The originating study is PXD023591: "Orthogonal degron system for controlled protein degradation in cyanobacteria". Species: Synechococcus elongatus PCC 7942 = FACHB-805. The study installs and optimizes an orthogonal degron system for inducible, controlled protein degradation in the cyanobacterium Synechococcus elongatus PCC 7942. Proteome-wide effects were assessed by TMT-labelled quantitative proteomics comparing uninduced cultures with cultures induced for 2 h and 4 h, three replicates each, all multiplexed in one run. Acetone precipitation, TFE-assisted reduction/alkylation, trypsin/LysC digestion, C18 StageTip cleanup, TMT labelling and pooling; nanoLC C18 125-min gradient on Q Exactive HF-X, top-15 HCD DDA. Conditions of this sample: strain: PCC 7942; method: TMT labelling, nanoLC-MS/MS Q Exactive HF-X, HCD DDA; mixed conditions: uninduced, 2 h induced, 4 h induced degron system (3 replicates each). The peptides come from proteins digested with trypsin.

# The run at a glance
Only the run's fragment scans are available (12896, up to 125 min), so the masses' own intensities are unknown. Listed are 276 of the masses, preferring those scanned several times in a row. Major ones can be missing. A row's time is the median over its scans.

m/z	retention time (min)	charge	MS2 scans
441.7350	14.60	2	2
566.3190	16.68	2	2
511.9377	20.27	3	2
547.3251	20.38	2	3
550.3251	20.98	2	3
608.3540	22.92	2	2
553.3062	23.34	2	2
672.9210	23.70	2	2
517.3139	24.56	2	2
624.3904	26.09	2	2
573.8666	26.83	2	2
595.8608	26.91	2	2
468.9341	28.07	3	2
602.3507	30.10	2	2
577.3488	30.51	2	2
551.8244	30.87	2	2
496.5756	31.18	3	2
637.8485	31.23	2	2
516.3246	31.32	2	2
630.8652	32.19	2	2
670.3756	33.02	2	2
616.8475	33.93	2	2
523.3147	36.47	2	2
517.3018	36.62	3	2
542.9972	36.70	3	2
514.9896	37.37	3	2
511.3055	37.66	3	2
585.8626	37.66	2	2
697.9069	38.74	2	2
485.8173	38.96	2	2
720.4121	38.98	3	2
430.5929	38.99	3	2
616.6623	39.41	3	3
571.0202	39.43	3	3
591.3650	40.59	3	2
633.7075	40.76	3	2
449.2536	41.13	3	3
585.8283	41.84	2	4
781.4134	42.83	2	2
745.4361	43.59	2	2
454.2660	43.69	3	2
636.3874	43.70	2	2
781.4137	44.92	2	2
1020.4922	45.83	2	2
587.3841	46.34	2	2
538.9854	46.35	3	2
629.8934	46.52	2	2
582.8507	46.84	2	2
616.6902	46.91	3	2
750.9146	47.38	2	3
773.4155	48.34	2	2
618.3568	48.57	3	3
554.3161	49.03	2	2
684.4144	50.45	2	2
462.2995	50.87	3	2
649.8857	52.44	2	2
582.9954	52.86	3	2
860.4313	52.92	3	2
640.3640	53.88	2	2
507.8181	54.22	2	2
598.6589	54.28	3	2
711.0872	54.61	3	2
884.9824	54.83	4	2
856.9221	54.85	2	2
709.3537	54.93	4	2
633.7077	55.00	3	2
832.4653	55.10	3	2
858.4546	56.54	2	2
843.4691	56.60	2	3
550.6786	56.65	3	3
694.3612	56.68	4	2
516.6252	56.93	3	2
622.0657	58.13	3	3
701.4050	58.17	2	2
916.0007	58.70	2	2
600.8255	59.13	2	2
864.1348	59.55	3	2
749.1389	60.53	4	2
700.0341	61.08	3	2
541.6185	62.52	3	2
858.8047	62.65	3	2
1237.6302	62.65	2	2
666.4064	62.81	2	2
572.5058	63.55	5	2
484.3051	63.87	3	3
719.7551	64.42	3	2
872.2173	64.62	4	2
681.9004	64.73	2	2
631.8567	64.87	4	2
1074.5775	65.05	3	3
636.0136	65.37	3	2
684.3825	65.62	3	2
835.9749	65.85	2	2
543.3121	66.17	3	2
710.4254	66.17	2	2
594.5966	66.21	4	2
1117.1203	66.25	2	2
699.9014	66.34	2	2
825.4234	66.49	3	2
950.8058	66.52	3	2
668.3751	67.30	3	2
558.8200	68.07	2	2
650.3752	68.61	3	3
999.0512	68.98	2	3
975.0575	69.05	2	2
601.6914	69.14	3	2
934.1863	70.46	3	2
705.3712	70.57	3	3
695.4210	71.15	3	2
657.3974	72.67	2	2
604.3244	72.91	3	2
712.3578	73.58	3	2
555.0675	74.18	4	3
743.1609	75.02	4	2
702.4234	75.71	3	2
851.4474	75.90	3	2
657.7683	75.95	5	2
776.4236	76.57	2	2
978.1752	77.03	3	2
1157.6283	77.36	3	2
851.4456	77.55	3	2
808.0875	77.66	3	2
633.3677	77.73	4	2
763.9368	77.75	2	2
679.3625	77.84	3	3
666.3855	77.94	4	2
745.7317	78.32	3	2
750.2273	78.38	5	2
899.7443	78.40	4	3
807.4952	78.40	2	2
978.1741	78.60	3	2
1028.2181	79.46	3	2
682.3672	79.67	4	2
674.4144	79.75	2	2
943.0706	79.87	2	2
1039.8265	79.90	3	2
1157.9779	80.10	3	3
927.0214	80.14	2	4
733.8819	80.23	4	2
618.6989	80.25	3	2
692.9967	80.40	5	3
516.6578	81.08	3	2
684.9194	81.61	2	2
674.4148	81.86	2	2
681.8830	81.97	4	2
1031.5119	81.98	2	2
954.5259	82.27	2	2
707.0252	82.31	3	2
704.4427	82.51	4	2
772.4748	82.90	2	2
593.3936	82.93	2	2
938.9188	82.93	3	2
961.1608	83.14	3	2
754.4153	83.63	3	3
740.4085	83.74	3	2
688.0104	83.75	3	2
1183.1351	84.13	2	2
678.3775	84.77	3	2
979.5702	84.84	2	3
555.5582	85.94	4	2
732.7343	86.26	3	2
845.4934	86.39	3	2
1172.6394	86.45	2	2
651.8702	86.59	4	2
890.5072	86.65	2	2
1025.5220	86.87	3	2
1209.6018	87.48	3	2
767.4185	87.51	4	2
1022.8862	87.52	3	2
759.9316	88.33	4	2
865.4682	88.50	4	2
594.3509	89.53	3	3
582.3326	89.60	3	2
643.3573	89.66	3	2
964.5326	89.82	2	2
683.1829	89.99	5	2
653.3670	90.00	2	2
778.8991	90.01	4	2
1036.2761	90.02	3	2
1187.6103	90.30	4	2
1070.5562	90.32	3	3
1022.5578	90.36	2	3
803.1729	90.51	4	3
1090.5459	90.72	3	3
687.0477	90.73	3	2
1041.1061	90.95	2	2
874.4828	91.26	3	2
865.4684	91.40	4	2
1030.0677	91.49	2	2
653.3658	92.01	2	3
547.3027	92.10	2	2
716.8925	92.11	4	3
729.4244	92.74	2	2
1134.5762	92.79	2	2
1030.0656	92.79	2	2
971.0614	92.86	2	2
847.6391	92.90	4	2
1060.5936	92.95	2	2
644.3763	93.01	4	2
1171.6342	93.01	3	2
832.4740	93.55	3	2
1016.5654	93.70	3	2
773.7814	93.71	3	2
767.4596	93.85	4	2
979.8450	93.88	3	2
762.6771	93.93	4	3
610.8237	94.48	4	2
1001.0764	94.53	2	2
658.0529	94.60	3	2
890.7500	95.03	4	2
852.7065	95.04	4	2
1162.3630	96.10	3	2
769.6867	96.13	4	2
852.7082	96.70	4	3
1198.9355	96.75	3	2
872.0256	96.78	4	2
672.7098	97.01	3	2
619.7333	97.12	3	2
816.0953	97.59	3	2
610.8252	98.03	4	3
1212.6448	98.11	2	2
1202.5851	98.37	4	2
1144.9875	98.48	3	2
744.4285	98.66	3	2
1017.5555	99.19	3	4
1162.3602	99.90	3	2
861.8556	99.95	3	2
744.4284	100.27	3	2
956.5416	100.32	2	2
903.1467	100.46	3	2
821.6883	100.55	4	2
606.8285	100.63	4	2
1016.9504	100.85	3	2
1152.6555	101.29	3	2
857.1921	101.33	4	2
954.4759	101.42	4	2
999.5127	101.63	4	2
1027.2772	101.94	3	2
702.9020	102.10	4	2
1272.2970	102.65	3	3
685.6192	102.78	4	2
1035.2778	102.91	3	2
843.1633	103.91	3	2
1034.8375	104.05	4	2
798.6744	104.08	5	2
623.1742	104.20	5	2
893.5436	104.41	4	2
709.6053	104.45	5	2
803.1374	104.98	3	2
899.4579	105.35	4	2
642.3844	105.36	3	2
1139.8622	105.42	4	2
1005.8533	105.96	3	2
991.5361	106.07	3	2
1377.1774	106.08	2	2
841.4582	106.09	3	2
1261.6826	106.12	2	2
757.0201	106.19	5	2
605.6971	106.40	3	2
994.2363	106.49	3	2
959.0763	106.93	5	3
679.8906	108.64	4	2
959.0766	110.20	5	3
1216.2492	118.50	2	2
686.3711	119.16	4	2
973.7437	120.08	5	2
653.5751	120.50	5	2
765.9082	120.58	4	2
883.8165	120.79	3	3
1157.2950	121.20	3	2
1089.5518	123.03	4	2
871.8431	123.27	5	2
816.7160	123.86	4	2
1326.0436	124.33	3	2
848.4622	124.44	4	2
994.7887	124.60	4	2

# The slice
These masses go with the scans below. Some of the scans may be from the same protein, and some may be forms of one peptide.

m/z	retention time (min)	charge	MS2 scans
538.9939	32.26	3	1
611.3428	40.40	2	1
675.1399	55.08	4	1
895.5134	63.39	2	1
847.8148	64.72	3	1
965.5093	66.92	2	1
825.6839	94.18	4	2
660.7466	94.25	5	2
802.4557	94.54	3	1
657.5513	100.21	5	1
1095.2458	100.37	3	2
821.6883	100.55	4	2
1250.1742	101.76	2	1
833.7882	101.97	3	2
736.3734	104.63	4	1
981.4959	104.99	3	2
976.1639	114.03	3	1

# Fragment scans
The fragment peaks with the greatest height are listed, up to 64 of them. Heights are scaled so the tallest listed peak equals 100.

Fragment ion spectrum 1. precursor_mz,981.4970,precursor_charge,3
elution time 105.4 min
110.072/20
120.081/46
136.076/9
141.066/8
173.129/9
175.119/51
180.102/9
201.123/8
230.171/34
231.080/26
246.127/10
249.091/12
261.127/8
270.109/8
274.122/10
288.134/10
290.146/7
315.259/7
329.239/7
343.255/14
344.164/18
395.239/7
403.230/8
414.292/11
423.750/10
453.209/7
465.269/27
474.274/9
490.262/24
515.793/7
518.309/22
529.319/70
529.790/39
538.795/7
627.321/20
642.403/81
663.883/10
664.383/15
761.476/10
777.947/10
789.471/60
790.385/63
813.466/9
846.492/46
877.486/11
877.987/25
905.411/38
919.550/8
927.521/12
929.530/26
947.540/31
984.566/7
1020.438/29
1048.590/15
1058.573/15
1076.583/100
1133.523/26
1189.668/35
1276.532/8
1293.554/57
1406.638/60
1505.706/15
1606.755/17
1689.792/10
Fragment assignments: 110.072 Imm-H | 120.081 Imm-F | 136.076 Imm-Y | 173.129 internal TV-CO | 175.119 y1 | 201.123 internal TV | 230.171 tag ion | 231.080 internal M[Oxidation]T-H2O | 246.127 internal IC[Carbamidomethyl]-CO | 249.091 internal M[Oxidation]T | 261.127 internal LM[Oxidation] | 274.122 internal IC[Carbamidomethyl] | 290.146 y2 | 315.259 a1 | 343.255 b1 | 403.230 y3 | 414.292 b2 | 453.209 y7²⁺ | 490.262 y4 | 529.319 b3 | 627.321 y5 | 642.403 b4 | 761.476 a5 | 789.471 b5 | 790.385 y6 | 846.492 b6 | 905.411 y7 | 919.550 a7 | 929.530 b7-H2O | 947.540 b7 | 1020.438 y8 | 1048.590 a8 | 1058.573 b8-H2O | 1076.583 b8 | 1133.523 y9 | 1189.668 b9 | 1276.532 y10-NH3 | 1293.554 y10 | 1406.638 y11 | 1505.706 y12 | 1606.755 y13 | 1689.792 y14-CH4SO
Leading candidate: [TMT6plex]-LADLFGTELM[Oxidation]TVIC[Carbamidomethyl]LDDYHSLDR - good, 90%
Source protein: Phosphoribulokinase (Synpcc7942_0977, Q31PL2)

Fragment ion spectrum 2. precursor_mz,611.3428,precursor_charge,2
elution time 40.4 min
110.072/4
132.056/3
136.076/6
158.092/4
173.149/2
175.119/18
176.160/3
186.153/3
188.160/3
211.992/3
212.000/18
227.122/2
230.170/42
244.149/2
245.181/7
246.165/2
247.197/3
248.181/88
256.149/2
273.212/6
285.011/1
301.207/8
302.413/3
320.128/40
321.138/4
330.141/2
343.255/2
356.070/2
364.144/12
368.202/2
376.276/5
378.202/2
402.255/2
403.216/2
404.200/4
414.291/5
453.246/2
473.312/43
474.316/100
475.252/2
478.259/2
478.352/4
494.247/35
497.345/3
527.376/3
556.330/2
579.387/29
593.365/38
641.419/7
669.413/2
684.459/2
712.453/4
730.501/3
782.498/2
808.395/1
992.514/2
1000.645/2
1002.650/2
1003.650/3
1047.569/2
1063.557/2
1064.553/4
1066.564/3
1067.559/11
Fragment assignments: 136.076 Imm-Y | 158.092 y1-NH3 | 175.119 y1 | 230.170 tag ion | 273.212 a1 | 301.207 b1 | 330.141 y3-NH3 | 414.291 b2 | 527.376 b3 | 641.419 b4 | 684.459 a5 | 712.453 b5 | 808.395 y7 | 1047.569 b8
Leading candidate: [TMT6plex]-ALINAYGDR - good, 90%
Source protein: ATPase (Synpcc7942_0255, Q31RN2)

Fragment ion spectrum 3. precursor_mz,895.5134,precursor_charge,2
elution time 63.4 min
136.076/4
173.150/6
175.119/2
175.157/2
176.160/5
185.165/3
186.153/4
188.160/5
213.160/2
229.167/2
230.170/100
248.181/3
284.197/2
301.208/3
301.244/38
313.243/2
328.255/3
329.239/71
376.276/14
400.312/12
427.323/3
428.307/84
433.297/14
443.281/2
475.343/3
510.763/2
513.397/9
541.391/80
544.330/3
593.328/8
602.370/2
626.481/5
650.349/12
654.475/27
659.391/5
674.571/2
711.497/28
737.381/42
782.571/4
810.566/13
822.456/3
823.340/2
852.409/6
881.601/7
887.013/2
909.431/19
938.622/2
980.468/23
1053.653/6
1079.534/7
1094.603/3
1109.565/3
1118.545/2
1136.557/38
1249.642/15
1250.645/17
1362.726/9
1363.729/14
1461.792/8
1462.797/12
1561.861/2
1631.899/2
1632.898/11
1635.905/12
Fragment assignments: 185.165 internal VL-CO | 213.160 internal VL | 230.170 tag ion | 284.197 internal LIG | 301.244 a1 | 329.239 b1 | 376.276 y1 | 400.312 a2 | 428.307 b2 | 433.297 y2 | 513.397 a3 | 541.391 b3 | 593.328 y3 | 626.481 a4 | 650.349 y4 | 654.475 b4 | 711.497 b5 | 737.381 y5 | 782.571 a6 | 810.566 b6 | 852.409 y6 | 881.601 b7 | 909.431 y7 | 938.622 b8 | 980.468 y8 | 1053.653 b9 | 1079.534 y9 | 1118.545 y10-H2O | 1136.557 y10 | 1249.642 y11 | 1250.645 y11+i | 1362.726 y12 | 1363.729 y12+i | 1461.792 y13 | 1462.797 y13+i
Leading candidate: [TMT6plex]-VVLIGVAGDSGC[Carbamidomethyl]GK[TMT6plex] - firm, 99%
Source protein: Phosphoribulokinase (Synpcc7942_0977, Q31PL2)
Probable second peptide in the scan: [TMT6plex]-GLTTGYESAVAIPSAGDAEDLTK[TMT6plex]ENVK[TMT6plex]R [z=4] - 175.119 y1 | 602.370 b4 | 659.391 b5 | 822.456 b6 | 1109.565 b9

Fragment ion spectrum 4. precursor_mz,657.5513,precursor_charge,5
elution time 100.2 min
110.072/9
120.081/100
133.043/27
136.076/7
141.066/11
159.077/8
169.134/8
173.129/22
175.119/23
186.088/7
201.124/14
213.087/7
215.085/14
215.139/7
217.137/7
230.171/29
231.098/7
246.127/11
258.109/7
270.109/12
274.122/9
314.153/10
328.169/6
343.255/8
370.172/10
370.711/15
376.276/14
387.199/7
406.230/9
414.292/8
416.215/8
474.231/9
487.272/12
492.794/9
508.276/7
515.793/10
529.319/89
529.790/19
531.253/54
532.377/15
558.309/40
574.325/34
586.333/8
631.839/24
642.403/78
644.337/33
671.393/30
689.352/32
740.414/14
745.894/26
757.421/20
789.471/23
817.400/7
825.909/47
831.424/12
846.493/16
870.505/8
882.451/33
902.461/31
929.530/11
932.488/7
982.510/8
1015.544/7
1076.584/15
Against scan 1, this peptide measures about 341.25 Da heavier. Shared peaks include that scan's b1, b2, b3, b4, b5, b6 and b8.
Fragment assignments: 110.072 Imm-H | 120.081 Imm-F | 133.043 Imm-C(cam) | 136.076 Imm-Y | 141.066 internal GT-H2O | 159.077 internal GT | 173.129 internal TV-CO | 201.124 internal TV | 213.087 internal TE-H2O | 230.171 tag ion | 231.098 internal TE | 246.127 internal IC[Carbamidomethyl]-CO | 274.122 internal IC[Carbamidomethyl] | 343.255 b1 | 376.276 y1 | 414.292 b2 | 492.794 y6²⁺ | 529.319 b3 | 532.377 y2 | 574.325 y7²⁺ | 631.839 y8²⁺ | 642.403 b4 | 689.352 y9²⁺ | 745.894 y10²⁺ | 789.471 b5 | 817.400 y11-NH3²⁺ | 825.909 y11²⁺ | 846.493 b6 | 882.451 y12²⁺ | 929.530 b7-H2O | 982.510 y14²⁺ | 1076.584 b8
Leading candidate: [TMT6plex]-LADLFGTELMTVIC[Carbamidomethyl]LDDYHSLDRK[TMT6plex] - firm, 99%
Source protein: Phosphoribulokinase (Synpcc7942_0977, Q31PL2)
Probable second peptide in the scan: [TMT6plex]-AGEAIC[Carbamidomethyl]AIAADANADLLILGSPDR [z=4] - 175.119 y1 | 387.199 y3 | 474.231 y4 | 487.272 b3 | 531.253 y5 | 558.309 b4 | 644.337 y6 | 671.393 b5 | 757.421 y7 | 831.424 b6 | 870.505 y8 | 902.461 b7 | 1015.544 b8

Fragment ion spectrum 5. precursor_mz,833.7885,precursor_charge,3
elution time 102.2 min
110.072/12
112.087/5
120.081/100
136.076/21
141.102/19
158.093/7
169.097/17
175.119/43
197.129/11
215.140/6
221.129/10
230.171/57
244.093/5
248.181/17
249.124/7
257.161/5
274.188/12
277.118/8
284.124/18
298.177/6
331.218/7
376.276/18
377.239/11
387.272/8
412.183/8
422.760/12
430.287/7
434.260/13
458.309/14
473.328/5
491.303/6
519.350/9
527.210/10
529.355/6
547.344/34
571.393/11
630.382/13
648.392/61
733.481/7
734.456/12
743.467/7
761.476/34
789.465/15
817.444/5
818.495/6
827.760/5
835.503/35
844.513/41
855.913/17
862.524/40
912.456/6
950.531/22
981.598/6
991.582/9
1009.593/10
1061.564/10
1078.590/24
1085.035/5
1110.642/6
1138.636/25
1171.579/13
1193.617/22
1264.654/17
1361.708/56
Fragment assignments: 112.087 Imm-R-NH3 | 120.081 Imm-F | 136.076 Imm-Y | 141.102 internal PA-CO | 158.093 y1-NH3 | 169.097 internal PA | 175.119 y1 | 197.129 internal LT-H2O | 215.140 internal LT | 221.129 internal TF-CO | 230.171 tag ion | 244.093 internal DQ | 249.124 internal TF | 257.161 y2-NH3 | 274.188 y2 | 277.118 internal FE | 284.124 internal PAD | 377.239 b1 | 387.272 y3 | 412.183 internal PADQ | 434.260 b2 | 458.309 y4 | 519.350 a3 | 527.210 internal PADQD | 547.344 b3 | 571.393 y5 | 630.382 b4-H2O | 648.392 b4 | 733.481 a5 | 734.456 y6 | 743.467 b5-H2O | 761.476 b5 | 835.503 y7 | 844.513 b6-H2O | 862.524 b6 | 950.531 y8 | 981.598 a7 | 991.582 b7-H2O | 1009.593 b7 | 1061.564 y9-NH3 | 1078.590 y9 | 1110.642 a8 | 1138.636 b8 | 1193.617 y10 | 1264.654 y11 | 1361.708 y12
Leading candidate: [TMT6plex]-FGLTLTFEPADQDTYLAIVR - firm, 99%
Source protein: ATPase (Synpcc7942_0255, Q31RN2)

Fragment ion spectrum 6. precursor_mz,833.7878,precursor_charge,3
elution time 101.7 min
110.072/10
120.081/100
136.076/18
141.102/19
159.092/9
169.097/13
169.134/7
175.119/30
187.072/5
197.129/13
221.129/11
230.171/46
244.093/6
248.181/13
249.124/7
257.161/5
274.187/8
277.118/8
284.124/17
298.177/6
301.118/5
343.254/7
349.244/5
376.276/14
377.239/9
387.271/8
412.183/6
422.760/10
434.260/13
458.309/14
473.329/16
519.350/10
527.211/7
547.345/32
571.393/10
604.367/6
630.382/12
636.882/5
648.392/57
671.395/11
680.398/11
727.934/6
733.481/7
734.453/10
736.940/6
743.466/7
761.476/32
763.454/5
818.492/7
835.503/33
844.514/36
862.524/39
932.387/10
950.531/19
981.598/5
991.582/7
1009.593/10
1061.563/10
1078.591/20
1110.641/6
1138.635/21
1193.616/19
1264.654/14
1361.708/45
Same precursor as scan 5 and at about the same time. Shared peaks include scan 5's y5, y6, y7, y8, y9, y10, y11 and y12.
Fragment assignments: 120.081 Imm-F | 136.076 Imm-Y | 141.102 internal PA-CO | 169.097 internal PA | 175.119 y1 | 187.072 internal AD | 221.129 internal TF-CO | 230.171 tag ion | 244.093 internal DQ | 249.124 internal TF | 257.161 y2-NH3 | 274.187 y2 | 277.118 internal FE | 284.124 internal PAD | 349.244 a1 | 377.239 b1 | 387.271 y3 | 412.183 internal PADQ | 434.260 b2 | 458.309 y4 | 519.350 a3 | 527.211 internal PADQD | 547.345 b3 | 571.393 y5 | 630.382 b4-H2O | 648.392 b4 | 733.481 a5 | 734.453 y6 | 743.466 b5-H2O | 761.476 b5 | 835.503 y7 | 844.514 b6-H2O | 862.524 b6 | 950.531 y8 | 981.598 a7 | 991.582 b7-H2O | 1009.593 b7 | 1061.563 y9-NH3 | 1078.591 y9 | 1110.641 a8 | 1138.635 b8 | 1193.616 y10 | 1264.654 y11 | 1361.708 y12
Leading candidate: [TMT6plex]-FGLTLTFEPADQDTYLAIVR - firm, 99%
Source protein: ATPase (Synpcc7942_0255, Q31RN2)

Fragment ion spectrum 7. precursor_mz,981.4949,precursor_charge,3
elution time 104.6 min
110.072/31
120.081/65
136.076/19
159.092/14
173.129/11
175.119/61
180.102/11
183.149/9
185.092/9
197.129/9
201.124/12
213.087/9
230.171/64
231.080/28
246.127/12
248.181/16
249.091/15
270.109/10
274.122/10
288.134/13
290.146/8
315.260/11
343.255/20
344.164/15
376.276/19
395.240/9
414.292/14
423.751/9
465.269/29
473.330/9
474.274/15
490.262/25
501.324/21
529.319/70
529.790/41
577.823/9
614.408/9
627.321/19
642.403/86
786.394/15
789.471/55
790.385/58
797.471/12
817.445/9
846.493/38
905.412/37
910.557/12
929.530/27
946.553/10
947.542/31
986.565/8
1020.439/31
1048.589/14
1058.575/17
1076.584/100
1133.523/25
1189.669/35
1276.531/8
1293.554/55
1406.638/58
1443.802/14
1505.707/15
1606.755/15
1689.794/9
The same precursor as scan 1. Recurring here: scan 1's y6, y7, y8, y9, y10, y11, y12 and y13.
Fragment assignments: 110.072 Imm-H | 120.081 Imm-F | 136.076 Imm-Y | 173.129 internal TV-CO | 175.119 y1 | 201.124 internal TV | 230.171 tag ion | 231.080 internal M[Oxidation]T-H2O | 246.127 internal IC[Carbamidomethyl]-CO | 249.091 internal M[Oxidation]T | 274.122 internal IC[Carbamidomethyl] | 290.146 y2 | 315.260 a1 | 343.255 b1 | 414.292 b2 | 490.262 y4 | 501.324 a3 | 529.319 b3 | 614.408 a4 | 627.321 y5 | 642.403 b4 | 789.471 b5 | 790.385 y6 | 846.493 b6 | 905.412 y7 | 929.530 b7-H2O | 947.542 b7 | 1020.439 y8 | 1048.589 a8 | 1058.575 b8-H2O | 1076.584 b8 | 1133.523 y9 | 1189.669 b9 | 1276.531 y10-NH3 | 1293.554 y10 | 1406.638 y11 | 1505.707 y12 | 1606.755 y13 | 1689.794 y14-CH4SO
Leading candidate: [TMT6plex]-LADLFGTELM[Oxidation]TVIC[Carbamidomethyl]LDDYHSLDR - firm, 99%
Source protein: Phosphoribulokinase (Synpcc7942_0977, Q31PL2)

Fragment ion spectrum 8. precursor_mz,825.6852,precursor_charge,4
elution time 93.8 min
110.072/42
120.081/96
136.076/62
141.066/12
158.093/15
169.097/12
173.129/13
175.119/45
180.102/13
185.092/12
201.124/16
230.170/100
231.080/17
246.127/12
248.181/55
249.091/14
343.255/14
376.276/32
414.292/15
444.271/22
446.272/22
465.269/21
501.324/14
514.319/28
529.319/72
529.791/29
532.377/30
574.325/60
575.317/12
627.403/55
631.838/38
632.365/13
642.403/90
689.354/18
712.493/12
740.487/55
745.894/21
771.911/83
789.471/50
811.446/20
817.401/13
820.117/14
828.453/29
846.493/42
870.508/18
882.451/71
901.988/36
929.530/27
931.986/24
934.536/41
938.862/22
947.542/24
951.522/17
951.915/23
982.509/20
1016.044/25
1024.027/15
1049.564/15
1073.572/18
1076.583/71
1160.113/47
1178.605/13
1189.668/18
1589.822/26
Compared with scan 4, this peptide measures about 15.99 Da heavier. Recurring here: scan 4's y1, y2, y7²⁺, y8²⁺, y9²⁺, y10²⁺, y12²⁺ and y14²⁺.
Fragment assignments: 110.072 Imm-H | 120.081 Imm-F | 136.076 Imm-Y | 173.129 internal TV-CO | 201.124 internal TV | 230.170 tag ion | 231.080 internal M[Oxidation]T-H2O | 249.091 internal M[Oxidation]T | 343.255 b1 | 376.276 y1 | 414.292 b2 | 501.324 a3 | 529.319 b3 | 532.377 y2 | 574.325 y7²⁺ | 631.838 y8²⁺ | 642.403 b4 | 689.354 y9²⁺ | 745.894 y10²⁺ | 789.471 b5 | 817.401 y11-NH3²⁺ | 846.493 b6 | 882.451 y12²⁺ | 929.530 b7-H2O | 931.986 y13²⁺ | 947.542 b7 | 982.509 y14²⁺ | 1076.583 b8 | 1189.668 b9
Leading candidate: [TMT6plex]-LADLFGTELM[Oxidation]TVIC[Carbamidomethyl]LDDYHSLDRK[TMT6plex] - firm, 99%
Source protein: Phosphoribulokinase (Synpcc7942_0977, Q31PL2)
Probable second peptide in the scan: [TMT6plex]-TGLMVRPSNLEDIFVELTGR [z=3] - 175.119 y1 | 446.272 y4 | 575.317 y5 | 632.365 b4 | 934.536 y8 | 1049.564 y9 | 1178.605 y10 | 1589.822 y14

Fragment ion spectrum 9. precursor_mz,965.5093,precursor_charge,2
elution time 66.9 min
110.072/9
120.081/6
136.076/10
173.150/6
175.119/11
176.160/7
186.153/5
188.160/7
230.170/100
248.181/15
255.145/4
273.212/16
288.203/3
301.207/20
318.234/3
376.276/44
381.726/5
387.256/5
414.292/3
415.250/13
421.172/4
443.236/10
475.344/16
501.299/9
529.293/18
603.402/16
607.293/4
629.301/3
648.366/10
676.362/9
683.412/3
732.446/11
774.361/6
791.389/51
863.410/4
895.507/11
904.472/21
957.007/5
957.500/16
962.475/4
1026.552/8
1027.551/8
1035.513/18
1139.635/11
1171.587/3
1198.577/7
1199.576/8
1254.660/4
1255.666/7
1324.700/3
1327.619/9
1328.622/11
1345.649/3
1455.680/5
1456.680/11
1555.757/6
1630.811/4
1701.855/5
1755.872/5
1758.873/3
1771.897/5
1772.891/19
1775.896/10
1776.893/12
Fragment assignments: 120.081 Imm-F | 136.076 Imm-Y | 230.170 tag ion | 273.212 a1 | 301.207 b1 | 376.276 y1 | 387.256 a2 | 415.250 b2 | 421.172 internal YEQ | 475.344 y2 | 501.299 a3 | 529.293 b3 | 603.402 y3 | 648.366 a4 | 676.362 b4 | 732.446 y4 | 774.361 b5-NH3 | 791.389 b5 | 895.507 y5 | 904.472 b6 | 957.007 precursor-NH3²⁺ | 1026.552 y6 | 1027.551 y6+i | 1035.513 b7 | 1139.635 y7 | 1198.577 b8 | 1199.576 b8+i | 1254.660 y8 | 1327.619 b9 | 1328.622 b9+i | 1455.680 b10
Leading candidate: [TMT6plex]-ANNFDLMYEQVK[TMT6plex] - firm, 99%
Source protein: Phosphoribulokinase (Synpcc7942_0977, Q31PL2)

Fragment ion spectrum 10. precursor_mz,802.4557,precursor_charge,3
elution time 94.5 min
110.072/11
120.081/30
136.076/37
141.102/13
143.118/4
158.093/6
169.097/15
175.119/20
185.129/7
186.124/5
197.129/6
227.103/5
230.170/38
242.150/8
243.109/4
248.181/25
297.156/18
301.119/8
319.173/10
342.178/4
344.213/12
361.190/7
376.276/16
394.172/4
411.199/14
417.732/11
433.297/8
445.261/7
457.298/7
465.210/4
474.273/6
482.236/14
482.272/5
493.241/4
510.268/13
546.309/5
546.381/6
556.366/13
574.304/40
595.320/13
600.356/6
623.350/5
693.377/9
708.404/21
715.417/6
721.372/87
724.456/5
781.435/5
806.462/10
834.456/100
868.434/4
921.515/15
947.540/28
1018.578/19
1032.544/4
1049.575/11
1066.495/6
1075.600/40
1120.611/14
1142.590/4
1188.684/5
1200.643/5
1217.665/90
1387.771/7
Fragment assignments: 120.081 Imm-F | 136.076 Imm-Y | 141.102 internal PA-CO | 158.093 y1-NH3 | 169.097 internal PA | 175.119 y1 | 185.129 internal LA | 230.170 tag ion | 242.150 internal LAG | 243.109 internal QN | 297.156 internal PAQ | 319.173 y3 | 342.178 internal QNV | 344.213 b1 | 411.199 internal PAQN | 445.261 b2 | 465.210 y4-NH3 | 482.236 y4 | 510.268 internal PAQNV | 546.309 a3 | 574.304 b3 | 595.320 y5 | 623.350 internal PAQNVL | 693.377 a4 | 708.404 y6 | 721.372 b4 | 806.462 a5 | 834.456 b5 | 921.515 y8 | 947.540 b6 | 1018.578 b7 | 1032.544 y9-NH3 | 1049.575 y9 | 1075.600 b8 | 1120.611 y10 | 1188.684 b9 | 1200.643 y11-NH3 | 1217.665 y11 | 1387.771 y13
Leading candidate: [TMT6plex]-NTEFLLAGLPAQNVLLYGSR - firm, 99%
Source protein: ATPase (Synpcc7942_0255, Q31RN2)

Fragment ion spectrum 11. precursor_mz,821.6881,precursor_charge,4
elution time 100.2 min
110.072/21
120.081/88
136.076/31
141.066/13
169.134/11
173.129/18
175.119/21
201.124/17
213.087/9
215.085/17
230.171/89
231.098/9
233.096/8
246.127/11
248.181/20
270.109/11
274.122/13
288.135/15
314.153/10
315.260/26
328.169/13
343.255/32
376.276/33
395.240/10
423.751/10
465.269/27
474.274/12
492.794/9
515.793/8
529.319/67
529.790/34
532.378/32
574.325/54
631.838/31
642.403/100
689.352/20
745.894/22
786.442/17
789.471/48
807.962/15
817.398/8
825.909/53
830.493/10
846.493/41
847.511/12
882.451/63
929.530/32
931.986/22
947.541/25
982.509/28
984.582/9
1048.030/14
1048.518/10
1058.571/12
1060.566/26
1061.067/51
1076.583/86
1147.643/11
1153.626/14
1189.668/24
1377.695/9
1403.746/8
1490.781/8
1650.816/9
Same neutral mass as scan 4, in a different charge state and at about the same time. Shared peaks include that scan's y6²⁺, y7²⁺, y8²⁺, y9²⁺, y10²⁺, y11²⁺, y12²⁺ and y14²⁺.
Fragment assignments: 110.072 Imm-H | 120.081 Imm-F | 136.076 Imm-Y | 173.129 internal TV-CO | 201.124 internal TV | 213.087 internal TE-H2O | 215.085 internal MT-H2O | 230.171 tag ion | 231.098 internal TE | 233.096 internal MT | 246.127 internal IC[Carbamidomethyl]-CO | 274.122 internal IC[Carbamidomethyl] | 315.260 a1 | 343.255 b1 | 376.276 y1 | 492.794 y6²⁺ | 529.319 b3 | 532.378 y2 | 574.325 y7²⁺ | 631.838 y8²⁺ | 642.403 b4 | 689.352 y9²⁺ | 745.894 y10²⁺ | 789.471 b5 | 817.398 y11-NH3²⁺ | 825.909 y11²⁺ | 830.493 y5-NH3 | 846.493 b6 | 882.451 y12²⁺ | 929.530 b7-H2O | 931.986 y13²⁺ | 947.541 b7 | 982.509 y14²⁺ | 984.582 y6 | 1048.030 y15²⁺ | 1058.571 b8-H2O | 1076.583 b8 | 1147.643 y7 | 1189.668 b9 | 1377.695 y9 | 1403.746 b11-H2O | 1490.781 y10 | 1650.816 y11
Leading candidate: [TMT6plex]-LADLFGTELMTVIC[Carbamidomethyl]LDDYHSLDRK[TMT6plex] - firm, 99%
Source protein: Phosphoribulokinase (Synpcc7942_0977, Q31PL2)

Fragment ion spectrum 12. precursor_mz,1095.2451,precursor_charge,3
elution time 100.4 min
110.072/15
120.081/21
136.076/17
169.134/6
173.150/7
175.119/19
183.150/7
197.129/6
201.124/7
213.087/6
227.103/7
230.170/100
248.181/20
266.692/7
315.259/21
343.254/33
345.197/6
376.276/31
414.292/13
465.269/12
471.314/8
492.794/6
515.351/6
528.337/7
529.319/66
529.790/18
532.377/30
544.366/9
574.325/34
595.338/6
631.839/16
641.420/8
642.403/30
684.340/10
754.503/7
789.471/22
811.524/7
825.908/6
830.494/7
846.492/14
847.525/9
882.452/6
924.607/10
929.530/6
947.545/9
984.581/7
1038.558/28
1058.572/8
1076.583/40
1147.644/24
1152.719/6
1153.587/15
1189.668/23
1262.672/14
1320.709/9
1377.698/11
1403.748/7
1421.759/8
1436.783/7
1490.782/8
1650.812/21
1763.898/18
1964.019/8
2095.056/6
The same neutral mass as scan 4, at another charge and at about the same time. The peaks in common include scan 4's b8, y1, y2, y6²⁺, y7²⁺, y8²⁺, y11²⁺ and y12²⁺.
Fragment assignments: 110.072 Imm-H | 120.081 Imm-F | 136.076 Imm-Y | 201.124 internal TV | 230.170 tag ion | 266.692 y2²⁺ | 315.259 a1 | 343.254 b1 | 376.276 y1 | 414.292 b2 | 492.794 y6²⁺ | 515.351 y2-NH3 | 529.319 b3 | 532.377 y2 | 574.325 y7²⁺ | 631.839 y8²⁺ | 642.403 b4 | 789.471 b5 | 825.908 y11²⁺ | 830.494 y5-NH3 | 846.492 b6 | 847.525 y5 | 882.452 y12²⁺ | 929.530 b7-H2O | 947.545 b7 | 984.581 y6 | 1058.572 b8-H2O | 1076.583 b8 | 1147.644 y7 | 1189.668 b9 | 1262.672 y8 | 1320.709 b10 | 1377.698 y9 | 1403.748 b11-H2O | 1421.759 b11 | 1490.782 y10 | 1650.812 y11 | 1763.898 y12 | 1964.019 y14 | 2095.056 y15
Leading candidate: [TMT6plex]-LADLFGTELMTVIC[Carbamidomethyl]LDDYHSLDRK[TMT6plex] - firm, 99%
Source protein: Phosphoribulokinase (Synpcc7942_0977, Q31PL2)

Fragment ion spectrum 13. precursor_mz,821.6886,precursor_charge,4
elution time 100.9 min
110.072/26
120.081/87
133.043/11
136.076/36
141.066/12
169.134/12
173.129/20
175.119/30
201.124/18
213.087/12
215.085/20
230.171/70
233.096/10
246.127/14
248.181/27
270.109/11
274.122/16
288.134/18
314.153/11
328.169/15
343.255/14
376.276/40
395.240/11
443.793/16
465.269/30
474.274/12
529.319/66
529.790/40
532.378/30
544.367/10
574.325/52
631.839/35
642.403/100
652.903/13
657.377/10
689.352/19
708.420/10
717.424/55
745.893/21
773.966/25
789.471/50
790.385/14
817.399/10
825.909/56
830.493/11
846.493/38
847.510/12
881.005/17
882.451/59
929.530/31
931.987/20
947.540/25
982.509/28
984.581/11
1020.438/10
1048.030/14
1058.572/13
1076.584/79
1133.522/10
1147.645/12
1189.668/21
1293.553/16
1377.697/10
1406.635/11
Same precursor as scan 11. The peaks in common include that scan's y9, y9²⁺, y10²⁺, y11²⁺, y12²⁺, y13²⁺, y14²⁺ and y15²⁺.
Fragment assignments: 110.072 Imm-H | 120.081 Imm-F | 133.043 Imm-C(cam) | 136.076 Imm-Y | 173.129 internal TV-CO | 201.124 internal TV | 215.085 internal MT-H2O | 230.171 tag ion | 233.096 internal MT | 246.127 internal IC[Carbamidomethyl]-CO | 274.122 internal IC[Carbamidomethyl] | 343.255 b1 | 376.276 y1 | 529.319 b3 | 532.378 y2 | 574.325 y7²⁺ | 631.839 y8²⁺ | 642.403 b4 | 689.352 y9²⁺ | 745.893 y10²⁺ | 789.471 b5 | 817.399 y11-NH3²⁺ | 825.909 y11²⁺ | 830.493 y5-NH3 | 846.493 b6 | 882.451 y12²⁺ | 929.530 b7-H2O | 931.987 y13²⁺ | 947.540 b7 | 982.509 y14²⁺ | 984.581 y6 | 1048.030 y15²⁺ | 1058.572 b8-H2O | 1076.584 b8 | 1147.645 y7 | 1189.668 b9 | 1377.697 y9
Leading candidate: [TMT6plex]-LADLFGTELMTVIC[Carbamidomethyl]LDDYHSLDRK[TMT6plex] - firm, 99%
Source protein: Phosphoribulokinase (Synpcc7942_0977, Q31PL2)

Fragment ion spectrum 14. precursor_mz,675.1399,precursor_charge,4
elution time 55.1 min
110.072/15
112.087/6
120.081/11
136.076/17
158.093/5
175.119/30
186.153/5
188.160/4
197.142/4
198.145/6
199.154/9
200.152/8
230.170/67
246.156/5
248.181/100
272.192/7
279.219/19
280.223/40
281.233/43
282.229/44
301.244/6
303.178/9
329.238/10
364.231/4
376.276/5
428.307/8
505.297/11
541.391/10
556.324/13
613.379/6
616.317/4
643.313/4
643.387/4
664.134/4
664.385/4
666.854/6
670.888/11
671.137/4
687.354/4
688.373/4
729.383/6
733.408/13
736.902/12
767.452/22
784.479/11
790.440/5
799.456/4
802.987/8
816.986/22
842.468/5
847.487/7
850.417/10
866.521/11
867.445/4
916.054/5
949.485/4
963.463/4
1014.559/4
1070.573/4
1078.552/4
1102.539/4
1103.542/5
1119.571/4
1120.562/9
Fragment assignments: 112.087 Imm-R-NH3 | 136.076 Imm-Y | 158.093 y1-NH3 | 175.119 y1 | 230.170 tag ion | 301.244 a1 | 329.238 b1 | 428.307 b2 | 541.391 b3 | 613.379 b10²⁺ | 616.317 y5-NH3 | 670.888 precursor-NH3⁴⁺ | 671.137 precursor-NH3⁴⁺+i | 687.354 y6-NH3 | 688.373 y12²⁺ | 736.902 y13²⁺ | 767.452 b13²⁺ | 784.479 b6 | 790.440 y22³⁺ | 816.986 b14²⁺ | 850.417 y7-NH3 | 866.521 b15²⁺ | 867.445 y7 | 916.054 b16²⁺ | 949.485 y8-NH3 | 1014.559 y19²⁺ | 1070.573 y20-NH3²⁺
Leading candidate: [TMT6plex]-VVLEGGLTARPPNVVVYATSNRR - firm, 99%
Source protein: ATPase (Synpcc7942_0255, Q31RN2)

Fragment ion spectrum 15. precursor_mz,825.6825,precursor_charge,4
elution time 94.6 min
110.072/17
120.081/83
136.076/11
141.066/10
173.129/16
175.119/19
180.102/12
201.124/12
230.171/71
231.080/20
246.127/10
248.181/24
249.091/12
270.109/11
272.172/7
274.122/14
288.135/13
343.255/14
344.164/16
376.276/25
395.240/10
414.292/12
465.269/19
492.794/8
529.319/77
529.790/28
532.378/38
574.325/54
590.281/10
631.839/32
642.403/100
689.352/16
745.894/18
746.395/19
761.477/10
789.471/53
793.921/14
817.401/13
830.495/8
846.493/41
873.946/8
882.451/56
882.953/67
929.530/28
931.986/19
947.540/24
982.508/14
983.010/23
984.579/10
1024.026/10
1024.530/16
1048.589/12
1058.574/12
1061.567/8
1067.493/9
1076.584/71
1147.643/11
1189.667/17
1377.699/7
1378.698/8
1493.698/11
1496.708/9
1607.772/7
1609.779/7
Same precursor as scan 8. Shared peaks include scan 8's y2, y7²⁺, y8²⁺, y9²⁺, y10²⁺, y12²⁺, y13²⁺ and y14²⁺.
Fragment assignments: 110.072 Imm-H | 120.081 Imm-F | 136.076 Imm-Y | 173.129 internal TV-CO | 201.124 internal TV | 230.171 tag ion | 231.080 internal M[Oxidation]T-H2O | 246.127 internal IC[Carbamidomethyl]-CO | 249.091 internal M[Oxidation]T | 274.122 internal IC[Carbamidomethyl] | 343.255 b1 | 376.276 y1 | 414.292 b2 | 492.794 y6²⁺ | 529.319 b3 | 532.378 y2 | 574.325 y7²⁺ | 631.839 y8²⁺ | 642.403 b4 | 689.352 y9²⁺ | 745.894 y10²⁺ | 746.395 y10²⁺+i | 761.477 a5 | 789.471 b5 | 817.401 y11-NH3²⁺ | 830.495 y5-NH3 | 846.493 b6 | 873.946 y12-NH3²⁺ | 882.451 y12²⁺ | 882.953 y12²⁺+i | 929.530 b7-H2O | 931.986 y13²⁺ | 947.540 b7 | 982.508 y14²⁺ | 983.010 y14²⁺+i | 984.579 y6 | 1048.589 a8 | 1058.574 b8-H2O | 1076.584 b8 | 1147.643 y7 | 1189.667 b9 | 1377.699 y9 | 1378.698 y9+i
Leading candidate: [TMT6plex]-LADLFGTELM[Oxidation]TVIC[Carbamidomethyl]LDDYHSLDRK[TMT6plex] - firm, 99%
Source protein: Phosphoribulokinase (Synpcc7942_0977, Q31PL2)

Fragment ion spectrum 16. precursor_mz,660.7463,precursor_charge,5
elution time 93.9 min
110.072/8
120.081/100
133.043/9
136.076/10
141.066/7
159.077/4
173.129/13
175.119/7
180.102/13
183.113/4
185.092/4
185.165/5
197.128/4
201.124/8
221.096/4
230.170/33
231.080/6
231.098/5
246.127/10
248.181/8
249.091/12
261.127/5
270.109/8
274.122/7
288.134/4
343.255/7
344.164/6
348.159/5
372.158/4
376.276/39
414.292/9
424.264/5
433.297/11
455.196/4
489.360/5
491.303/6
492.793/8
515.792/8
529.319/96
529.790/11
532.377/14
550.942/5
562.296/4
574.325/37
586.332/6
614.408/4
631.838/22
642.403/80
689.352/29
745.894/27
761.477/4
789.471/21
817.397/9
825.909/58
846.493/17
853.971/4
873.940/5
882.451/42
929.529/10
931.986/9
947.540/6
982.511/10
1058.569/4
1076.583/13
Same neutral mass as scan 15, at another charge. Recurring here: scan 15's y6²⁺, y7²⁺, y8²⁺, y9²⁺, y10²⁺, y12²⁺, y13²⁺ and y14²⁺.
Fragment assignments: 110.072 Imm-H | 120.081 Imm-F | 133.043 Imm-C(cam) | 136.076 Imm-Y | 141.066 internal GT-H2O | 159.077 internal GT | 173.129 internal TV-CO | 183.113 internal TV-H2O | 201.124 internal TV | 221.096 internal M[Oxidation]T-CO | 230.170 tag ion | 231.080 internal M[Oxidation]T-H2O | 231.098 internal TE | 246.127 internal IC[Carbamidomethyl]-CO | 249.091 internal M[Oxidation]T | 261.127 internal LM[Oxidation] | 274.122 internal IC[Carbamidomethyl] | 343.255 b1 | 348.159 internal M[Oxidation]TV | 376.276 y1 | 414.292 b2 | 424.264 y5²⁺ | 492.793 y6²⁺ | 529.319 b3 | 532.377 y2 | 550.942 y11³⁺ | 574.325 y7²⁺ | 614.408 a4 | 631.838 y8²⁺ | 642.403 b4 | 689.352 y9²⁺ | 745.894 y10²⁺ | 761.477 a5 | 789.471 b5 | 817.397 y11-NH3²⁺ | 825.909 y11²⁺ | 846.493 b6 | 873.940 y12-NH3²⁺ | 882.451 y12²⁺ | 929.529 b7-H2O | 931.986 y13²⁺ | 947.540 b7 | 982.511 y14²⁺ | 1058.569 b8-H2O | 1076.583 b8
Leading candidate: [TMT6plex]-LADLFGTELM[Oxidation]TVIC[Carbamidomethyl]LDDYHSLDRK[TMT6plex] - firm, 99%
Source protein: Phosphoribulokinase (Synpcc7942_0977, Q31PL2)

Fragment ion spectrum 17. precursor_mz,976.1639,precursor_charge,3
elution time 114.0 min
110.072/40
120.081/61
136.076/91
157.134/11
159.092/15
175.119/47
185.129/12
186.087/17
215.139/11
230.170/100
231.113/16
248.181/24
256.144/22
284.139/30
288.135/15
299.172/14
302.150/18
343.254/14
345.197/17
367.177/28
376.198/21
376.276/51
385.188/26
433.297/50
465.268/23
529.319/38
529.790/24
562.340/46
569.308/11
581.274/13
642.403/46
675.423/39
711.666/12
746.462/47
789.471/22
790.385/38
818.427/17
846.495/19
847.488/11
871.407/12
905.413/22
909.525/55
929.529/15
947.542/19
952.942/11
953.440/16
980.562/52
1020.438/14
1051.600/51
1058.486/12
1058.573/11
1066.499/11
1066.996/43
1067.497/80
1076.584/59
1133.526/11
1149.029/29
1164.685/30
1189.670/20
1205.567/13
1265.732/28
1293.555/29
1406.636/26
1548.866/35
Relative to scan 7, this peptide measures about 15.99 Da lighter. Shared peaks include scan 7's b9, y1, y6, y7, y8, y9, y10 and y11.
Fragment assignments: 110.072 Imm-H | 120.081 Imm-F | 136.076 Imm-Y | 175.119 y1 | 230.170 tag ion | 343.254 b1 | 529.319 b3 | 642.403 b4 | 789.471 b5 | 790.385 y6 | 846.495 b6 | 905.413 y7 | 929.529 b7-H2O | 947.542 b7 | 1020.438 y8 | 1058.573 b8-H2O | 1076.584 b8 | 1133.526 y9 | 1189.670 b9 | 1293.555 y10 | 1406.636 y11
Leading candidate: [TMT6plex]-LADLFGTELMTVIC[Carbamidomethyl]LDDYHSLDR - good, 90%
Source protein: Phosphoribulokinase (Synpcc7942_0977, Q31PL2)

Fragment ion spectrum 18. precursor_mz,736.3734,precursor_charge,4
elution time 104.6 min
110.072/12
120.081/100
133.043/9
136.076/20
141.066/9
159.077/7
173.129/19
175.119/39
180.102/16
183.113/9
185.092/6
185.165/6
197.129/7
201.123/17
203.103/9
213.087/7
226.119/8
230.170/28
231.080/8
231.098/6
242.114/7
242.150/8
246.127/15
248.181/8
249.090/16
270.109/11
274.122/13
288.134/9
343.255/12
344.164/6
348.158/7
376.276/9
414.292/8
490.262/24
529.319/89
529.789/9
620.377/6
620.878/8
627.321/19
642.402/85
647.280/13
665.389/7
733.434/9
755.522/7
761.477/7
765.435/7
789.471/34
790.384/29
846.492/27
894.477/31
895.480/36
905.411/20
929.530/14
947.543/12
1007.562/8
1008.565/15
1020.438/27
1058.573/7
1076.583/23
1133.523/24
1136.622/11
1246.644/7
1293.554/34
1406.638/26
The same neutral mass as scan 7, at another charge and at about the same time. Shared peaks include that scan's y4, y5, y6, y7, y8, y9, y10 and y11.
Fragment assignments: 110.072 Imm-H | 120.081 Imm-F | 133.043 Imm-C(cam) | 136.076 Imm-Y | 141.066 internal GT-H2O | 159.077 internal GT | 173.129 internal TV-CO | 175.119 y1 | 183.113 internal TV-H2O | 201.123 internal TV | 203.103 internal TE-CO | 213.087 internal TE-H2O | 230.170 tag ion | 231.080 internal M[Oxidation]T-H2O | 231.098 internal TE | 246.127 internal IC[Carbamidomethyl]-CO | 249.090 internal M[Oxidation]T | 274.122 internal IC[Carbamidomethyl] | 343.255 b1 | 348.158 internal M[Oxidation]TV | 414.292 b2 | 490.262 y4 | 529.319 b3 | 627.321 y5 | 642.402 b4 | 647.280 y10²⁺ | 761.477 a5 | 789.471 b5 | 790.384 y6 | 846.492 b6 | 905.411 y7 | 929.530 b7-H2O | 947.543 b7 | 1020.438 y8 | 1058.573 b8-H2O | 1076.583 b8 | 1133.523 y9 | 1293.554 y10 | 1406.638 y11
Leading candidate: [TMT6plex]-LADLFGTELM[Oxidation]TVIC[Carbamidomethyl]LDDYHSLDR - firm, 99%
Source protein: Phosphoribulokinase (Synpcc7942_0977, Q31PL2)

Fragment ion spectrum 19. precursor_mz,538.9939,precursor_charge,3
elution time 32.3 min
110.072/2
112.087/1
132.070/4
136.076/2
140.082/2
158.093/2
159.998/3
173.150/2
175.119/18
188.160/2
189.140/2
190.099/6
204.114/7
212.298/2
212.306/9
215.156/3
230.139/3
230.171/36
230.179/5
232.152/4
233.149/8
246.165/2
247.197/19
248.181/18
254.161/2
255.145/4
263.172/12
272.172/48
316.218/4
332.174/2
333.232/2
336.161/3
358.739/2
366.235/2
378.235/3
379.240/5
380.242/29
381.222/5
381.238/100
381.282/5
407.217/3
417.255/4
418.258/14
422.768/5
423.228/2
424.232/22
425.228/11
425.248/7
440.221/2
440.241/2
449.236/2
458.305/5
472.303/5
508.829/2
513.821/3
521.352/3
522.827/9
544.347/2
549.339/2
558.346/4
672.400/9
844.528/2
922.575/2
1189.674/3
Fragment assignments: 112.087 Imm-R-NH3 | 158.093 y1-NH3 | 175.119 y1 | 230.171 tag ion | 254.161 y2-H2O | 255.145 y2-NH3 | 272.172 y2 | 358.739 b2²⁺ | 422.768 b4²⁺ | 472.303 b5²⁺ | 513.821 b6-H2O²⁺ | 522.827 b6²⁺ | 549.339 b7-H2O²⁺ | 558.346 b7²⁺ | 672.400 b9²⁺ | 844.528 b4
Leading candidate: [TMT6plex]-K[TMT6plex]EAGVTALDPR - firm, 99%
Source protein: Phosphoribulokinase (Synpcc7942_0977, Q31PL2)

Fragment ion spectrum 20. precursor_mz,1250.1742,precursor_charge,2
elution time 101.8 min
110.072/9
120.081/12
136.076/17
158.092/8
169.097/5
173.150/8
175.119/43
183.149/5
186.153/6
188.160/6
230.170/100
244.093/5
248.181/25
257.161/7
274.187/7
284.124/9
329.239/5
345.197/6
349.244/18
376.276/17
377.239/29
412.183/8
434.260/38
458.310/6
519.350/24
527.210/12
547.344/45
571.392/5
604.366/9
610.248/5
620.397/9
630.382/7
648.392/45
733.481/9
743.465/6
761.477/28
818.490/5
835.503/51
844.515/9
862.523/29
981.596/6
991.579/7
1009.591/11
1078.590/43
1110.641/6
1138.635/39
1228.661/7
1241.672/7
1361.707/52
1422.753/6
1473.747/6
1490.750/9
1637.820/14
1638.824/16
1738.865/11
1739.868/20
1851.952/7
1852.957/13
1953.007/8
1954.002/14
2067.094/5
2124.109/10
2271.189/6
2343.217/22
The same neutral mass as scan 6, in a different charge state and at about the same time. Recurring here: scan 6's b8, y1, y2, y4, y5, y7, y9 and y12.
Fragment assignments: 120.081 Imm-F | 136.076 Imm-Y | 158.092 y1-NH3 | 169.097 internal PA | 175.119 y1 | 230.170 tag ion | 244.093 internal DQ | 257.161 y2-NH3 | 274.187 y2 | 284.124 internal PAD | 349.244 a1 | 377.239 b1 | 412.183 internal PADQ | 434.260 b2 | 458.310 y4 | 519.350 a3 | 527.210 internal PADQD | 547.344 b3 | 571.392 y5 | 620.397 a4 | 630.382 b4-H2O | 648.392 b4 | 733.481 a5 | 743.465 b5-H2O | 761.477 b5 | 835.503 y7 | 844.515 b6-H2O | 862.523 b6 | 981.596 a7 | 991.579 b7-H2O | 1009.591 b7 | 1078.590 y9 | 1110.641 a8 | 1138.635 b8 | 1361.707 y12 | 1490.750 y13 | 1637.820 y14 | 1638.824 y14+i | 1738.865 y15 | 1739.868 y15+i | 1851.952 y16 | 1852.957 y16+i | 1953.007 y17 | 1954.002 y17+i
Leading candidate: [TMT6plex]-FGLTLTFEPADQDTYLAIVR - firm, 99%
Source protein: ATPase (Synpcc7942_0255, Q31RN2)

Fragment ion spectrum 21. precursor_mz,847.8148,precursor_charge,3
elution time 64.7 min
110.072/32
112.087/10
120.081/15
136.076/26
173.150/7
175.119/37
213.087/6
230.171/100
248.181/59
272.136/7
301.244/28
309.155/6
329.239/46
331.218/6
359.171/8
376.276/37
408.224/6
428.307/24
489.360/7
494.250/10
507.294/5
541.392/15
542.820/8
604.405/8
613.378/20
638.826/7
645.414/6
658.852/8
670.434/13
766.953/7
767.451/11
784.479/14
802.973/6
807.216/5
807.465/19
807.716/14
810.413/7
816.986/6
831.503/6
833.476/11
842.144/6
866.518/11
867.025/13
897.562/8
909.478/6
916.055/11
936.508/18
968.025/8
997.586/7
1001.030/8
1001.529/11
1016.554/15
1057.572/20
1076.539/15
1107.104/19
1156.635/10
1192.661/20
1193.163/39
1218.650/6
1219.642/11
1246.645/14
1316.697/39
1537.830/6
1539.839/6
Relative to scan 14, this peptide measures about 156.11 Da lighter. Shared peaks include that scan's b3, b6, b10²⁺, b13²⁺, b14²⁺, b15²⁺, b16²⁺ and y1. Shifted by that mass, divided by the ion's charge: scan 14's y13²⁺ to 658.852 (y12²⁺ here), y19²⁺ to 936.508 (y18²⁺ here).
Fragment assignments: 112.087 Imm-R-NH3 | 136.076 Imm-Y | 175.119 y1 | 230.171 tag ion | 272.136 y2-NH3 | 301.244 a1 | 309.155 internal PPN | 329.239 b1 | 359.171 y3-NH3 | 408.224 internal PPNV | 428.307 b2 | 507.294 internal PPNVV | 541.392 b3 | 613.378 b10²⁺ | 658.852 y12²⁺ | 670.434 b4 | 767.451 b13²⁺ | 784.479 b6 | 810.413 y7 | 816.986 b14²⁺ | 842.144 precursor-NH3³⁺ | 866.518 b15²⁺ | 867.025 b15²⁺+i | 897.562 b7 | 909.478 y8 | 916.055 b16²⁺ | 936.508 y18²⁺ | 997.586 b17²⁺ | 1001.030 y19²⁺ | 1001.529 y19²⁺+i | 1057.572 y20²⁺ | 1107.104 y21²⁺ | 1219.642 y11 | 1316.697 y12
Leading candidate: [TMT6plex]-VVLEGGLTARPPNVVVYATSNR - firm, 99%
Source protein: ATPase (Synpcc7942_0255, Q31RN2)

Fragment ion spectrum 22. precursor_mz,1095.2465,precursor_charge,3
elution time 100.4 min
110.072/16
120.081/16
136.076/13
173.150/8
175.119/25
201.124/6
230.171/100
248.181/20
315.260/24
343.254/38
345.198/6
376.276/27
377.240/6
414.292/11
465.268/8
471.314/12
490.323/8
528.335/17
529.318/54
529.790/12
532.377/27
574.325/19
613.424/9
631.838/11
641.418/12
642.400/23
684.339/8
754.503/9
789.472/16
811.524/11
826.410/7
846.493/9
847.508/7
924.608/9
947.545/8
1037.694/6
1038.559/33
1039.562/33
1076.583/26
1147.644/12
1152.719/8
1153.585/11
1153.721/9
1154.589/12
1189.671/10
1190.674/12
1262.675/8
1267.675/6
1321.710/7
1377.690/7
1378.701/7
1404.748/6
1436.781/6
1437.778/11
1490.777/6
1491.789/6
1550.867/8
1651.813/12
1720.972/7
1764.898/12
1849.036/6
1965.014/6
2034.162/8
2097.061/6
Same neutral mass as scan 4, at another charge and at about the same time. The peaks in common include scan 4's b4, b5, b6, b8, y1, y2, y7²⁺ and y8²⁺.
Fragment assignments: 110.072 Imm-H | 120.081 Imm-F | 136.076 Imm-Y | 201.124 internal TV | 230.171 tag ion | 315.260 a1 | 343.254 b1 | 376.276 y1 | 414.292 b2 | 529.318 b3 | 532.377 y2 | 574.325 y7²⁺ | 631.838 y8²⁺ | 642.400 b4 | 789.472 b5 | 846.493 b6 | 947.545 b7 | 1076.583 b8 | 1147.644 y7 | 1189.671 b9 | 1190.674 b9+i | 1262.675 y8 | 1377.690 y9 | 1378.701 y9+i | 1490.777 y10 | 1491.789 y10+i
Leading candidate: [TMT6plex]-LADLFGTELMTVIC[Carbamidomethyl]LDDYHSLDRK[TMT6plex] - firm, 99%
Source protein: Phosphoribulokinase (Synpcc7942_0977, Q31PL2)

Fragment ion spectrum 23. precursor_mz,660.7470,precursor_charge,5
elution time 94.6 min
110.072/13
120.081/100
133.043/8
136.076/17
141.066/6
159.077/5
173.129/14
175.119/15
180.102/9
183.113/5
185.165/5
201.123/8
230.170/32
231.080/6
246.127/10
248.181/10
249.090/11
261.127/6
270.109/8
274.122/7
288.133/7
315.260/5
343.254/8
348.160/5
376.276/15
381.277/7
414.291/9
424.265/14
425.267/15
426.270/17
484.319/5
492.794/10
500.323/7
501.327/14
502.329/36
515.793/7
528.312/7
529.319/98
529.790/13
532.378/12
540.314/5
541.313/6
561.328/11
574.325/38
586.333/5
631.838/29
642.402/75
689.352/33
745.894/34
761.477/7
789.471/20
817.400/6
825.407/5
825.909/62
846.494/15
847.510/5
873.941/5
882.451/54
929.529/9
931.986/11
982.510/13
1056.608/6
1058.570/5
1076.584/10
Same neutral mass as scan 15, at another charge and at about the same time. Shared peaks include scan 15's y6²⁺, y7²⁺, y8²⁺, y9²⁺, y10²⁺, y12²⁺, y13²⁺ and y14²⁺.
Fragment assignments: 110.072 Imm-H | 120.081 Imm-F | 133.043 Imm-C(cam) | 136.076 Imm-Y | 141.066 internal GT-H2O | 159.077 internal GT | 173.129 internal TV-CO | 183.113 internal TV-H2O | 201.123 internal TV | 230.170 tag ion | 231.080 internal M[Oxidation]T-H2O | 246.127 internal IC[Carbamidomethyl]-CO | 249.090 internal M[Oxidation]T | 261.127 internal LM[Oxidation] | 274.122 internal IC[Carbamidomethyl] | 315.260 a1 | 343.254 b1 | 348.160 internal M[Oxidation]TV | 376.276 y1 | 414.291 b2 | 424.265 y5²⁺ | 492.794 y6²⁺ | 501.327 a3 | 529.319 b3 | 532.378 y2 | 574.325 y7²⁺ | 631.838 y8²⁺ | 642.402 b4 | 689.352 y9²⁺ | 745.894 y10²⁺ | 761.477 a5 | 789.471 b5 | 817.400 y11-NH3²⁺ | 825.909 y11²⁺ | 846.494 b6 | 873.941 y12-NH3²⁺ | 882.451 y12²⁺ | 929.529 b7-H2O | 931.986 y13²⁺ | 982.510 y14²⁺ | 1058.570 b8-H2O | 1076.584 b8
Leading candidate: [TMT6plex]-LADLFGTELM[Oxidation]TVIC[Carbamidomethyl]LDDYHSLDRK[TMT6plex] - firm, 99%
Source protein: Phosphoribulokinase (Synpcc7942_0977, Q31PL2)

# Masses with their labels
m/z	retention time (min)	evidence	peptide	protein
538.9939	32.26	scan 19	[TMT6plex]-K[TMT6plex]EAGVTALDPR	Phosphoribulokinase (Q31PL2)
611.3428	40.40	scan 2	[TMT6plex]-ALINAYGDR	ATPase (Q31RN2)
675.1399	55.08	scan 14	[TMT6plex]-VVLEGGLTARPPNVVVYATSNRR	ATPase (Q31RN2)
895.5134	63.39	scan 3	[TMT6plex]-VVLIGVAGDSGC[Carbamidomethyl]GK[TMT6plex]	Phosphoribulokinase (Q31PL2)
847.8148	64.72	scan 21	[TMT6plex]-VVLEGGLTARPPNVVVYATSNR	ATPase (Q31RN2)
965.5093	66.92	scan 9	[TMT6plex]-ANNFDLMYEQVK[TMT6plex]	Phosphoribulokinase (Q31PL2)
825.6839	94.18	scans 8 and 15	[TMT6plex]-LADLFGTELM[Oxidation]TVIC[Carbamidomethyl]LDDYHSLDRK[TMT6plex]	Phosphoribulokinase (Q31PL2)
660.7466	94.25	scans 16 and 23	[TMT6plex]-LADLFGTELM[Oxidation]TVIC[Carbamidomethyl]LDDYHSLDRK[TMT6plex]	Phosphoribulokinase (Q31PL2)
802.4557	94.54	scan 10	[TMT6plex]-NTEFLLAGLPAQNVLLYGSR	ATPase (Q31RN2)
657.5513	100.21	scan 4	[TMT6plex]-LADLFGTELMTVIC[Carbamidomethyl]LDDYHSLDRK[TMT6plex]	Phosphoribulokinase (Q31PL2)
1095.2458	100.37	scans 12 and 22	[TMT6plex]-LADLFGTELMTVIC[Carbamidomethyl]LDDYHSLDRK[TMT6plex]	Phosphoribulokinase (Q31PL2)
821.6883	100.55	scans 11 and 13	[TMT6plex]-LADLFGTELMTVIC[Carbamidomethyl]LDDYHSLDRK[TMT6plex]	Phosphoribulokinase (Q31PL2)
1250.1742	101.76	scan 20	[TMT6plex]-FGLTLTFEPADQDTYLAIVR	ATPase (Q31RN2)
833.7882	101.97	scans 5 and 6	[TMT6plex]-FGLTLTFEPADQDTYLAIVR	ATPase (Q31RN2)
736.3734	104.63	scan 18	[TMT6plex]-LADLFGTELM[Oxidation]TVIC[Carbamidomethyl]LDDYHSLDR	Phosphoribulokinase (Q31PL2)
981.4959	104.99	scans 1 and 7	[TMT6plex]-LADLFGTELM[Oxidation]TVIC[Carbamidomethyl]LDDYHSLDR	Phosphoribulokinase (Q31PL2)
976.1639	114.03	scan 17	[TMT6plex]-LADLFGTELMTVIC[Carbamidomethyl]LDDYHSLDR	Phosphoribulokinase (Q31PL2)

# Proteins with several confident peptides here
- Scans 1, 3, 4, 7, 8, 9, 11, 12, 13, 15, 16, 17, 18, 19, 22 and 23: 5 peptides of Phosphoribulokinase (Synpcc7942_0977, Q31PL2). These scans cover residues 7-20, 27-50 and 53-75 of its 333 residues.
- Scans 2, 5, 6, 10, 14, 20 and 21: 5 peptides of ATPase (Synpcc7942_0255, Q31RN2). These scans cover residues 212-231, 241-249, 299-321 and 356-375 of its 426 residues.